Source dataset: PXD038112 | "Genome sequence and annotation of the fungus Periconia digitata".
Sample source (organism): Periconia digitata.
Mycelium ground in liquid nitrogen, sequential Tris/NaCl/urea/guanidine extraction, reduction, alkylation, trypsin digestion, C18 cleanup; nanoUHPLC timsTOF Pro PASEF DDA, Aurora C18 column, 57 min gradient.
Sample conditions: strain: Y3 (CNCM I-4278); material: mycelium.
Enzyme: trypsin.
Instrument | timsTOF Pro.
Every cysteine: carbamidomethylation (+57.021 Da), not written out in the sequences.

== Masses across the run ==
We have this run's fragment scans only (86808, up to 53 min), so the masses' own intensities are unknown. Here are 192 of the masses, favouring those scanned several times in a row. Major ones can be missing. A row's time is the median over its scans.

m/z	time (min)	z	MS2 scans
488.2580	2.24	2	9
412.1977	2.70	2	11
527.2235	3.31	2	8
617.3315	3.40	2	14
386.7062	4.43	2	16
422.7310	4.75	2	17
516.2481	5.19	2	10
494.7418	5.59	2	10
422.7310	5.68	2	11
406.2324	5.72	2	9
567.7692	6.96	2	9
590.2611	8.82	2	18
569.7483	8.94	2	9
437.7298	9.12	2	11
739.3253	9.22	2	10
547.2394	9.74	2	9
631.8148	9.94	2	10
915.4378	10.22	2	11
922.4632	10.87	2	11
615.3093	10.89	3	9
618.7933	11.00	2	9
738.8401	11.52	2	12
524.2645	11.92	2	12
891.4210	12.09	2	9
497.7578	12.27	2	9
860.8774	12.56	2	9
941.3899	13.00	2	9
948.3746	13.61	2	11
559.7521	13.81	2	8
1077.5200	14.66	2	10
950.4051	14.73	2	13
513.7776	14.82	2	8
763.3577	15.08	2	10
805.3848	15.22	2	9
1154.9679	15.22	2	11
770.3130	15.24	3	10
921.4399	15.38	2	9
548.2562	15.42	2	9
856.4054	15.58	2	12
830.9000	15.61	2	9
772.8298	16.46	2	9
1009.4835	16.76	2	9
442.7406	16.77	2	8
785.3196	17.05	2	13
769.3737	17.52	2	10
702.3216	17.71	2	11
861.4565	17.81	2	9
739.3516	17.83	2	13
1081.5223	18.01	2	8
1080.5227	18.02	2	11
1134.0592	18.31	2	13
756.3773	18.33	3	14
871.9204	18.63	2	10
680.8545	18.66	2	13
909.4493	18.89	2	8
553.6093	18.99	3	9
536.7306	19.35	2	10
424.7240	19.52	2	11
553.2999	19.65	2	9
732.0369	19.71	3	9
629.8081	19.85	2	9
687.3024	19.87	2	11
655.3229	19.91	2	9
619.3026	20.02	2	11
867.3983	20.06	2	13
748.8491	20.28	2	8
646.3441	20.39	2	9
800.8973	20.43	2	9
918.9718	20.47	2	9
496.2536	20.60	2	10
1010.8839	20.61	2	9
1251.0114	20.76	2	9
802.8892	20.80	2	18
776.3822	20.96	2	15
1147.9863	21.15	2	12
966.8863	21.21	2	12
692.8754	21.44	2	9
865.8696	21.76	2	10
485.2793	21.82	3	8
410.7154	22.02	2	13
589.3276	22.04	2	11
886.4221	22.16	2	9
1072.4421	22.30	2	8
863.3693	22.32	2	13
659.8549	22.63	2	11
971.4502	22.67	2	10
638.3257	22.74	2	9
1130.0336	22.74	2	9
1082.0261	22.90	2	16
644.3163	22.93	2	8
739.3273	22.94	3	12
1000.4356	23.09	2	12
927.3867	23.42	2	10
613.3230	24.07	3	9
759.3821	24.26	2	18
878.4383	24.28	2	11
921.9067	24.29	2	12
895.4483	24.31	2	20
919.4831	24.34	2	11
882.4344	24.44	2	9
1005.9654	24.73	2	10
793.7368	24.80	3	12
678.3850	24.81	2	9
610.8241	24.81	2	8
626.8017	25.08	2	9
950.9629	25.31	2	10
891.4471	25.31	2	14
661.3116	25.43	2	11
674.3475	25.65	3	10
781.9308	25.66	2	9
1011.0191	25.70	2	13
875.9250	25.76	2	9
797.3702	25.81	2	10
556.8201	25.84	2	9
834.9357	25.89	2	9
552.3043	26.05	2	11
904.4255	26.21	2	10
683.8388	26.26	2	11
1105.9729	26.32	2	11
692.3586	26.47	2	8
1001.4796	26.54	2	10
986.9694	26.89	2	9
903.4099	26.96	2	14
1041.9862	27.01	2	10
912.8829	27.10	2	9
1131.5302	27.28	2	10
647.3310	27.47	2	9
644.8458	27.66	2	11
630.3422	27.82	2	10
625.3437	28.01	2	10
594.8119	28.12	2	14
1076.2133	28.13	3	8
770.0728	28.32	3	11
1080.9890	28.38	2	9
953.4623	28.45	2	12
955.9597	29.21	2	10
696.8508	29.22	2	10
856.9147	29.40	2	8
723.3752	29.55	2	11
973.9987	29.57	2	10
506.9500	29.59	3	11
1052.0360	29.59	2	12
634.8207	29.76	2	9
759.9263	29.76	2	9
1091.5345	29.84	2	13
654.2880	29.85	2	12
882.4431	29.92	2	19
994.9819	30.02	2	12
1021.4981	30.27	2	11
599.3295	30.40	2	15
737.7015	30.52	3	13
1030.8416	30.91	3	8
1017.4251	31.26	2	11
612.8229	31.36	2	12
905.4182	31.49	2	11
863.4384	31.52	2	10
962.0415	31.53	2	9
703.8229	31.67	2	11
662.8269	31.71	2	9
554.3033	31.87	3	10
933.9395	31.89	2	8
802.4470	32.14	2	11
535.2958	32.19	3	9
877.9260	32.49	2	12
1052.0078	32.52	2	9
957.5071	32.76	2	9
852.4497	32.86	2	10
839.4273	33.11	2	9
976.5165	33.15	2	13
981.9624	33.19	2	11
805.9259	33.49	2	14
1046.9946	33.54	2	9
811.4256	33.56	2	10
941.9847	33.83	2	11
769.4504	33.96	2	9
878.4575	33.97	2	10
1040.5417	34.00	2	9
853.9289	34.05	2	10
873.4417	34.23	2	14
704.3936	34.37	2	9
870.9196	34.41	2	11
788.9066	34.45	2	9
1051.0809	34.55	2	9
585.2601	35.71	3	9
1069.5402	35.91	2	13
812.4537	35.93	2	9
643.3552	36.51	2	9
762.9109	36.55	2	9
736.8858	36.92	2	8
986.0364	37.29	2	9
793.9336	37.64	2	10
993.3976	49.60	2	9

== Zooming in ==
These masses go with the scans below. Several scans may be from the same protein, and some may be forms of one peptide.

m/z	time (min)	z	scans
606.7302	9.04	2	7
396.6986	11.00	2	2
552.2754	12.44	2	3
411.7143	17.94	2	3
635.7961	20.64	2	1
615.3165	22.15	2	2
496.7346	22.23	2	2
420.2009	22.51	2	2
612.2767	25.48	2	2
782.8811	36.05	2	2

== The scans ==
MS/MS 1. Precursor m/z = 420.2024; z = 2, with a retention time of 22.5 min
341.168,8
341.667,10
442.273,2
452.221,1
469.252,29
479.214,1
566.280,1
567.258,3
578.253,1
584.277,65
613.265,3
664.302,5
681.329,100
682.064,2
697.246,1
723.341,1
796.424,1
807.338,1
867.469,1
Peak labels:
y3 +FFR	469.252
y4 +D	584.277
y5 +P	681.329
y5++	341.168
y3-NH3	452.221
y4-H2O	566.280
y4-NH3	567.258
y5-NH3	664.302
Call: SAPDFFR
Assignment confidence: 95%
Source protein: DUF8035 domain-containing protein (PDIGIT_LOCUS14314, A0A9W4UQI3)

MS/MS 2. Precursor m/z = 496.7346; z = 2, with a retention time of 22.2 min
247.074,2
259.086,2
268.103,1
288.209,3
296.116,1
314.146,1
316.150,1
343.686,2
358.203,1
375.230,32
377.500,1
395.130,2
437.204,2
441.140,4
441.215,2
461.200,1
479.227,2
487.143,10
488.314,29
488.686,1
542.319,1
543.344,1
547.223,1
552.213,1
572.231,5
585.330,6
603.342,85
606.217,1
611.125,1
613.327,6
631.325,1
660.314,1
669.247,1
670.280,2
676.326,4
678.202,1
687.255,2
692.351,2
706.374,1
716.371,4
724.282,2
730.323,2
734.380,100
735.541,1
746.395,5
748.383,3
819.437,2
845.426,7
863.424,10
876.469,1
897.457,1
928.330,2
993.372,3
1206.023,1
Peak labels:
y3 +SIR	375.230
y4 +I	488.314
y5 +D	603.342
y6 +M	734.380
y7 +E	863.424
b2 +EE	259.086
y3-NH3	358.203
y5-H2O	585.330
y6-H2O	716.371
b4-H2O	487.143
b6-H2O	687.255
internal MD	247.074
internal DIS	316.150
Call: EEMDISIR
Assignment confidence: 99%
Source protein: DUF8035 domain-containing protein (PDIGIT_LOCUS14314, A0A9W4UQI3)

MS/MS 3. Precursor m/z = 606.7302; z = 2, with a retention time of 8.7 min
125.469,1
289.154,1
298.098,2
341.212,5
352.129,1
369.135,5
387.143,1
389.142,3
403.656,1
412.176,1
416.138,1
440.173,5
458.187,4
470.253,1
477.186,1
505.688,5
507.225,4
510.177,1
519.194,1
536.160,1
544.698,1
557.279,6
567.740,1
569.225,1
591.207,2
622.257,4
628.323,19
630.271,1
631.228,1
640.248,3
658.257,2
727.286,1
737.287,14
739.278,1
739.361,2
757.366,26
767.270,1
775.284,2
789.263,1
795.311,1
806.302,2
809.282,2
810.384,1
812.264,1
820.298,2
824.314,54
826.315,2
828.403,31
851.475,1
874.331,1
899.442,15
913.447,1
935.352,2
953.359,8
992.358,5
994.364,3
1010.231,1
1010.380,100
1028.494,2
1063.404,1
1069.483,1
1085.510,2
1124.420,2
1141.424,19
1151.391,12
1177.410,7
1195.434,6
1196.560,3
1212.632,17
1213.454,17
Peak labels:
y4	507.225
y5 +D	622.257
y6 +D	737.287
y7 +S	824.314
y8 +E	953.359
y8++	477.186
y9 +G	1010.380
y9++	505.688
y10 +M	1141.424
b4	389.142
b6 +SD	591.207
y7-H2O	806.302
y7-H2O++	403.656
y8-H2O	935.352
y9-H2O	992.358
Call: AMGESDDSMNR
Assignment confidence: 99%
Source protein: 40S ribosomal protein S21 (PDIGIT_LOCUS8004, A0A9W4UFA6)

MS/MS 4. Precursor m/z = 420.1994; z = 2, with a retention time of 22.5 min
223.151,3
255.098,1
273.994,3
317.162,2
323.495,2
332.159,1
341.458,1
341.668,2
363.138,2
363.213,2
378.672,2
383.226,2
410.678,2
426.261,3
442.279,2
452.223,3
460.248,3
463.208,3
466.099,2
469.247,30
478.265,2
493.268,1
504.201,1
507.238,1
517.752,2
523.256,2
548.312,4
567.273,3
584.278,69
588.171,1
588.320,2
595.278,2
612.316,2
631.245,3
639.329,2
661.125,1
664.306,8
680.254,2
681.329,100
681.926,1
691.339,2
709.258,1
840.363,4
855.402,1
The same precursor as scan 1 and at about the same time. The peaks in common include that scan's y3, y4 and y5.
Peak labels:
y3 +FFR	469.247
y4 +D	584.278
y5 +P	681.329
y3-NH3	452.223
y5-NH3	664.306
Call: SAPDFFR
Assignment confidence: 65%
Source protein: DUF8035 domain-containing protein (PDIGIT_LOCUS14314, A0A9W4UQI3), if the peptide is right

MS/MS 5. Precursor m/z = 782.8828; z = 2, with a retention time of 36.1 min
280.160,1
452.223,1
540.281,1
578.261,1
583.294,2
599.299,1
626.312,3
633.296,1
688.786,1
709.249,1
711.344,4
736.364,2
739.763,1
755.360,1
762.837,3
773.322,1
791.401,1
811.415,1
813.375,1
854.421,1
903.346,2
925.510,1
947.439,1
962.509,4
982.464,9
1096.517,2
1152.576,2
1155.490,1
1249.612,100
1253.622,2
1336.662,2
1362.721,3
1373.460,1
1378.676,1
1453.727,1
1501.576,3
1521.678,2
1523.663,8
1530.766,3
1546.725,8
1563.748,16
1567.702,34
Peak labels:
y6	711.344
y9 +GDV	982.464
y11 +GL	1152.576
y12 +P	1249.612
y13 +I	1362.721
b8	755.360
b9 +V	854.421
b5-H2O	452.223
Call: SDIPGLGDVCVFTGK
Assignment confidence: 90%
Source protein: Uncharacterized protein (PDIGIT_LOCUS1195, A0A9W4U4U8)

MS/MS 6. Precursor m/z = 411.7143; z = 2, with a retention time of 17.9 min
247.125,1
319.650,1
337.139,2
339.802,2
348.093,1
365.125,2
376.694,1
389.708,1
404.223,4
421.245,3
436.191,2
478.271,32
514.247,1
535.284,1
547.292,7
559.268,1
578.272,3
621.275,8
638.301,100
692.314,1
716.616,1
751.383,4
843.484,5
Peak labels:
y4	478.271
y5 +C	638.301
y6 +L	751.383
y3-NH3	404.223
y5-NH3	621.275
internal CGF	365.125
Call: ALCGFVR
Assignment confidence: 95%
Source protein: 40S ribosomal protein S21 (PDIGIT_LOCUS8004, A0A9W4UFA6)

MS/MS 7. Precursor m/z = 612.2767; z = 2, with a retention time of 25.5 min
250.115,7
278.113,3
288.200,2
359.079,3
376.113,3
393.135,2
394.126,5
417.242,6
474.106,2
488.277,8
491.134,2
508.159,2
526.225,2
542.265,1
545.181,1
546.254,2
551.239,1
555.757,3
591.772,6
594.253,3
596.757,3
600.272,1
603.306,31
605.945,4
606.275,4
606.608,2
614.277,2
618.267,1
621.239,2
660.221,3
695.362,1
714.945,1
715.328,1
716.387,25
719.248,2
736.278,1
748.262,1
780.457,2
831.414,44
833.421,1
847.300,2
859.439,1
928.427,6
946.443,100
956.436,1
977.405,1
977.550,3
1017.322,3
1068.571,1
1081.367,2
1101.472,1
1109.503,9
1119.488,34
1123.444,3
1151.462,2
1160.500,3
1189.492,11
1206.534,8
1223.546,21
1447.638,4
Peak labels:
y2 +LR	288.200
y3 +E	417.242
y4 +A	488.277
y5 +D	603.306
y6 +L	716.387
y7 +D	831.414
y8 +D	946.443
y9 +Y	1109.503
b2 +NY	278.113
b3 +D	393.135
b4 +D	508.159
b5 +L	621.239
b6 +D	736.278
y8-H2O	928.427
y9-H2O++	546.254
b3-NH3	376.113
b4-NH3	491.134
b6-NH3	719.248
a2	250.115
prec	1223.546
Call: NYDDLDAELR
Assignment confidence: 99%
Source protein: DUF8035 domain-containing protein (PDIGIT_LOCUS14314, A0A9W4UQI3)

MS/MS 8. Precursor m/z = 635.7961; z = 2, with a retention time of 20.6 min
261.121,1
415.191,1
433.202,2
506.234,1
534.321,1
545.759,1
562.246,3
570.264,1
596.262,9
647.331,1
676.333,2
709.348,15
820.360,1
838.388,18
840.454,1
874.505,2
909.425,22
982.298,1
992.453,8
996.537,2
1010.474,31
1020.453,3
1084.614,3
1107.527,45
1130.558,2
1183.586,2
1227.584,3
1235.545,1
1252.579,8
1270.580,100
Peak labels:
y4	596.262
y5 +L	709.348
y7 +AE	909.425
y8 +T	1010.474
y9 +P	1107.527
b2 +YP	261.121
b4 +TA	433.202
b5 +E	562.246
b7 +LY	838.388
y8-H2O	992.453
y9-NH3++	545.759
b4-H2O	415.191
prec	1270.580
Call: YPTAELYEER
Assignment confidence: 99%
Source protein: DUF8035 domain-containing protein (PDIGIT_LOCUS14314, A0A9W4UQI3)

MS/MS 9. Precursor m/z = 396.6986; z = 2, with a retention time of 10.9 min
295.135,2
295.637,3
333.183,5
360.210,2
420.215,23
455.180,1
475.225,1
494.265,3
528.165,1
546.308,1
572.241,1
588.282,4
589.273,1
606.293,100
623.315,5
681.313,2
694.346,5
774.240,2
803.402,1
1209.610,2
Peak labels:
y3 +ASR	333.183
y4 +S	420.215
y5 +W	606.293
y5-H2O	588.282
y5-NH3	589.273
y5-NH3++	295.135
Call: SVWSASR
Assignment confidence: 80%
Source protein: 40S ribosomal protein S21 (PDIGIT_LOCUS8004, A0A9W4UFA6), if the peptide is right

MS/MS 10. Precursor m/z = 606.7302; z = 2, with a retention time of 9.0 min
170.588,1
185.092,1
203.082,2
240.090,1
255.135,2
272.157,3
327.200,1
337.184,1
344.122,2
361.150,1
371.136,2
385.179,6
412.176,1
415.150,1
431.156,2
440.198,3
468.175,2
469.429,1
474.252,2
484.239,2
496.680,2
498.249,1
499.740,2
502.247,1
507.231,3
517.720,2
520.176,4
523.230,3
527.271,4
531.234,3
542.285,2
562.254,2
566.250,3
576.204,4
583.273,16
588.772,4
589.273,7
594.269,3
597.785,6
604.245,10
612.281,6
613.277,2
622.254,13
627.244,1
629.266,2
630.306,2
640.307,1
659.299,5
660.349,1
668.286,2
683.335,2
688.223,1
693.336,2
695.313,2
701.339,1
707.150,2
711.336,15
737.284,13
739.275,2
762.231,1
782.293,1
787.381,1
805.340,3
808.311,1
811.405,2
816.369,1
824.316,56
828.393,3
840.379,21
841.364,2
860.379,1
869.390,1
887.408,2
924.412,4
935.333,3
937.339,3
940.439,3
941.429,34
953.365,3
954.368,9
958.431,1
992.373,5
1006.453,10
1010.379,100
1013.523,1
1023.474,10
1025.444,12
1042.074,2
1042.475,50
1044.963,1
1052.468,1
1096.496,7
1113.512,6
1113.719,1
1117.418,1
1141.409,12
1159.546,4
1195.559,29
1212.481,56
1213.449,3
The same precursor as scan 3 and at about the same time. The peaks in common include scan 3's y4, y5, y6, y7, y8, y9 and y10.
Peak labels:
y4	507.231
y5 +D	622.254
y6 +D	737.284
y7 +S	824.316
y8 +E	953.365
y9 +G	1010.379
y10 +M	1141.409
b2 +AM	203.082
y5-H2O	604.245
y8-H2O	935.333
y8-H2O++	468.175
y9-H2O	992.373
y9-H2O++	496.680
b4-H2O	371.136
b7-H2O	688.223
Call: AMGESDDSMNR
Assignment confidence: 99%
Source protein: 40S ribosomal protein S21 (PDIGIT_LOCUS8004, A0A9W4UFA6)

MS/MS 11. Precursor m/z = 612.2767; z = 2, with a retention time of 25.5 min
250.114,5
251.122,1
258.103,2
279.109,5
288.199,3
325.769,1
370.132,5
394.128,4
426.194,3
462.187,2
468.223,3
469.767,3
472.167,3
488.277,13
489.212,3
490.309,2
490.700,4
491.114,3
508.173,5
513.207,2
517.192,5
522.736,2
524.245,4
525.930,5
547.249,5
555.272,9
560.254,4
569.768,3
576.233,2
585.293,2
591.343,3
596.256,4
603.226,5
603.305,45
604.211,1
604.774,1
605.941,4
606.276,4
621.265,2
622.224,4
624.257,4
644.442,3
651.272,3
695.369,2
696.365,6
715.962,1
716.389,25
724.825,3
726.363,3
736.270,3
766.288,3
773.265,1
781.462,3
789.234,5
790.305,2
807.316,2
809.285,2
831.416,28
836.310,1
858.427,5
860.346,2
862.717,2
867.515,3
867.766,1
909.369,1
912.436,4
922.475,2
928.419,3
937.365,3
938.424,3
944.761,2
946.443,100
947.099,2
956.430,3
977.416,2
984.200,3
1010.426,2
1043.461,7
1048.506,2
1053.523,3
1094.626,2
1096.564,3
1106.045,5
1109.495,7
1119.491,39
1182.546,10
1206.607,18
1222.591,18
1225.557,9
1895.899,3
Same precursor as scan 7 and at about the same time. The peaks in common include that scan's b6, y2, y4, y5, y6, y7, y8 and y9.
Peak labels:
y2 +LR	288.199
y4 +AE	488.277
y5 +D	603.305
y6 +L	716.389
y7 +D	831.416
y8 +D	946.443
y9 +Y	1109.495
b4	508.173
b6 +LD	736.270
b7 +A	807.316
y5-H2O	585.293
y8-H2O	928.419
b5-H2O	603.226
b5-NH3	604.211
a2	250.114
Call: NYDDLDAELR
Assignment confidence: 99%
Source protein: DUF8035 domain-containing protein (PDIGIT_LOCUS14314, A0A9W4UQI3)

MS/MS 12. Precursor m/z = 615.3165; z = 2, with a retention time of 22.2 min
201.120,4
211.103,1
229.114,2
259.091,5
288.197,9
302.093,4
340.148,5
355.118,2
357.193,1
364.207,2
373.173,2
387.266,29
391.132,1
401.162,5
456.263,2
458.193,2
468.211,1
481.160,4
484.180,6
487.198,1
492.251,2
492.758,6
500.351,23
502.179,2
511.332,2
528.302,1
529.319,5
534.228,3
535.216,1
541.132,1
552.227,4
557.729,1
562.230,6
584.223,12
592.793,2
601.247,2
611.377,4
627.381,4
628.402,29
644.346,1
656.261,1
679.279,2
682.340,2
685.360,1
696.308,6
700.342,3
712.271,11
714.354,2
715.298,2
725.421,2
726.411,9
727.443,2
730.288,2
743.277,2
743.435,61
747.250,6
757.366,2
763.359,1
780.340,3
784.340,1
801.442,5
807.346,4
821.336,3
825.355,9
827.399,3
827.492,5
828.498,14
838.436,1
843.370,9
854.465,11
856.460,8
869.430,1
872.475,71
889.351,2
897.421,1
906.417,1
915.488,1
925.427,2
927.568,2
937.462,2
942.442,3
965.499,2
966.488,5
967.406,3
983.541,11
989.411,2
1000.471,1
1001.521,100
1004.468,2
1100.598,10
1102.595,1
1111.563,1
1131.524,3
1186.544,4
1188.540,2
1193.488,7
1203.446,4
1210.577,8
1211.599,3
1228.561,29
Peak labels:
y2 +IR	288.197
y3 +V	387.266
y4 +I	500.351
y5 +Q	628.402
y6 +D	743.435
y7 +E	872.475
y8 +E	1001.521
y9 +V	1100.598
b2 +EV	229.114
b4 +EE	487.198
b6 +DQ	730.288
b7 +I	843.370
b8 +V	942.442
y5-NH3	611.377
y6-H2O	725.421
y6-NH3	726.411
y7-H2O	854.465
y8-H2O++	492.251
y8-NH3++	492.758
b2-H2O	211.103
b3-H2O	340.148
b5-H2O	584.223
b6-H2O	712.271
b7-H2O	825.355
b8-NH3	925.427
a2	201.120
internal EE	259.091
Call: EVEEDQIVIR
Assignment confidence: 99%
Source protein: DUF8035 domain-containing protein (PDIGIT_LOCUS14314, A0A9W4UQI3)

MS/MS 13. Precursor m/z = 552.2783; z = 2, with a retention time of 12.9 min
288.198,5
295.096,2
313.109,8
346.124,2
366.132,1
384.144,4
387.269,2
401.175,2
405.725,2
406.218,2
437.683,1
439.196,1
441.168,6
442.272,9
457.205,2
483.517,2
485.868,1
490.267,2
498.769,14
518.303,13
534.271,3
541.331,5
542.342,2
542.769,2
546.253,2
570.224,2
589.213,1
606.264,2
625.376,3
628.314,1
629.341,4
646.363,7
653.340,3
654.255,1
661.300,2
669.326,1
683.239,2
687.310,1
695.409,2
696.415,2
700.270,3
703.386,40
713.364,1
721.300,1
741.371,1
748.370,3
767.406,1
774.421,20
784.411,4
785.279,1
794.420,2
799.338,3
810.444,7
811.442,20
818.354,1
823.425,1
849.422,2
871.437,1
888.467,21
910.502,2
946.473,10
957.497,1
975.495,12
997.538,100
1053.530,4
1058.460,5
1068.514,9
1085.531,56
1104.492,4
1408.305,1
Peak labels:
y2 +LR	288.198
y3 +V	387.269
y4 +M	518.303
y5 +Q	646.363
y6 +G	703.386
y7 +A	774.421
y8 +N	888.467
y9 +S	975.495
b4	401.175
y5-NH3	629.341
y8-NH3	871.437
y9-H2O	957.497
b3-NH3	313.109
b4-NH3	384.144
b5-NH3	441.168
b7-NH3	700.270
b8-NH3	799.338
Call: QSNAGQMVLR
Assignment confidence: 99%
Source protein: DUF8035 domain-containing protein (PDIGIT_LOCUS14314, A0A9W4UQI3)

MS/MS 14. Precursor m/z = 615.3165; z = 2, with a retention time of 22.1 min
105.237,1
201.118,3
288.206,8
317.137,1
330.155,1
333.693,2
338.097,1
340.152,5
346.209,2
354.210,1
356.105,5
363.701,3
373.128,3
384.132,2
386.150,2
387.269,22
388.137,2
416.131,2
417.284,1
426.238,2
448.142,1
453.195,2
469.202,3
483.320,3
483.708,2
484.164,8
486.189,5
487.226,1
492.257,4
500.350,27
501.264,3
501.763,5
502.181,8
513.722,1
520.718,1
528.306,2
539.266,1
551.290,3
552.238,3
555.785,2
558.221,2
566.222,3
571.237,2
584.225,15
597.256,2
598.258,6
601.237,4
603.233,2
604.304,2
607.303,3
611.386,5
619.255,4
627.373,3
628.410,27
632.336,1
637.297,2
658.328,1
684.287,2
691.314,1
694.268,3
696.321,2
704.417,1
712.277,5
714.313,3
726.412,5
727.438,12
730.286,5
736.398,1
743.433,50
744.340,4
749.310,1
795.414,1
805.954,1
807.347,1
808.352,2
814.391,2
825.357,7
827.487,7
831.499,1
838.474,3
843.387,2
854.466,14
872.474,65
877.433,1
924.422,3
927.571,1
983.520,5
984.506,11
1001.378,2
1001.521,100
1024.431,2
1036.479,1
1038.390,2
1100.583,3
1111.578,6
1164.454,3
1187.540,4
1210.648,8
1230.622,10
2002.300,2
Same precursor as scan 12 and at about the same time. The peaks in common include that scan's b7, y3, y4, y5, y6, y7, y8 and y9.
Peak labels:
y2 +IR	288.206
y3 +V	387.269
y4 +I	500.350
y5 +Q	628.410
y6 +D	743.433
y7 +E	872.474
y8 +E	1001.521
y8++	501.264
y9 +V	1100.583
b6	730.286
b7 +I	843.387
y4-NH3	483.320
y5-NH3	611.386
y6-NH3	726.412
y7-H2O	854.466
y8-H2O	983.520
y8-NH3	984.506
y8-H2O++	492.257
b3-H2O	340.152
b4-H2O	469.202
b5-H2O	584.225
b6-H2O	712.277
b7-H2O	825.357
b8-H2O	924.422
Call: EVEEDQIVIR
Assignment confidence: 99%
Source protein: DUF8035 domain-containing protein (PDIGIT_LOCUS14314, A0A9W4UQI3)

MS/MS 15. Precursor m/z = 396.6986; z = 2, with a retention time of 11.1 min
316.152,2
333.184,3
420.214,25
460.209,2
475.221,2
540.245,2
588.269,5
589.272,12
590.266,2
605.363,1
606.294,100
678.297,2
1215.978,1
Peak labels:
y3 +ASR	333.184
y4 +S	420.214
y5 +W	606.294
y5-NH3	589.272
Call: SVWSASR
Assignment confidence: 85%
Source protein: 40S ribosomal protein S21 (PDIGIT_LOCUS8004, A0A9W4UFA6)

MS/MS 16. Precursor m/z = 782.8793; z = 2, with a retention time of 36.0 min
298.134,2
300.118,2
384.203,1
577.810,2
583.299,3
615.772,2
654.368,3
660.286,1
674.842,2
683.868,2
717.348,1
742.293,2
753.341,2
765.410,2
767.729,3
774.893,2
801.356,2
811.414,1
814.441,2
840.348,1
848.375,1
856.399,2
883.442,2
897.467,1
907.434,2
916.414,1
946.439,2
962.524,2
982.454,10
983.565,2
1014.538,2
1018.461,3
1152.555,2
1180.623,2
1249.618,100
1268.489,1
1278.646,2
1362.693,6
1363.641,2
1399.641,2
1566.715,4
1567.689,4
The same precursor as scan 5 and at about the same time. The peaks in common include scan 5's y9, y11, y12 and y13.
Peak labels:
y9	982.454
y11 +GL	1152.555
y12 +P	1249.618
y13 +I	1362.693
b6	583.299
y8-H2O	907.434
b3-H2O	298.134
Call: SDIPGLGDVCVFTGK
Assignment confidence: 90%
Source protein: Uncharacterized protein (PDIGIT_LOCUS1195, A0A9W4U4U8)

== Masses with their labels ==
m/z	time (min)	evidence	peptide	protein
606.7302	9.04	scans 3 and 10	AMGESDDSMNR	40S ribosomal protein S21 (A0A9W4UFA6)
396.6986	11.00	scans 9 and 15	SVWSASR	40S ribosomal protein S21 (A0A9W4UFA6)
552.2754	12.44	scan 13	QSNAGQMVLR	DUF8035 domain-containing protein (A0A9W4UQI3)
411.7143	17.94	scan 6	ALCGFVR	40S ribosomal protein S21 (A0A9W4UFA6)
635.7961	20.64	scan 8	YPTAELYEER	DUF8035 domain-containing protein (A0A9W4UQI3)
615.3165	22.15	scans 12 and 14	EVEEDQIVIR	DUF8035 domain-containing protein (A0A9W4UQI3)
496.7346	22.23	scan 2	EEMDISIR	DUF8035 domain-containing protein (A0A9W4UQI3)
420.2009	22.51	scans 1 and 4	SAPDFFR	DUF8035 domain-containing protein (A0A9W4UQI3)
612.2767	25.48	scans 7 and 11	NYDDLDAELR	DUF8035 domain-containing protein (A0A9W4UQI3)
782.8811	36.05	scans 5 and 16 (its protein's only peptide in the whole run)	SDIPGLGDVCVFTGK	Uncharacterized protein (A0A9W4U4U8) (rests on one peptide)

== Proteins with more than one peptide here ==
- Scans 1, 2, 7, 8, 11, 12, 13 and 14: 6 peptides of DUF8035 domain-containing protein (PDIGIT_LOCUS14314, A0A9W4UQI3). These scans cover residues 5-14, 28-37, 45-51, 57-66, 85-94 and 132-139 of its 582 residues. Scan 4 may belong here too.
- Scans 3, 6, 10 and 15: 3 peptides of 40S ribosomal protein S21 (PDIGIT_LOCUS8004, A0A9W4UFA6). These scans cover residues 53-70 and 80-86 of its 86 residues. Scan 9 may belong here too.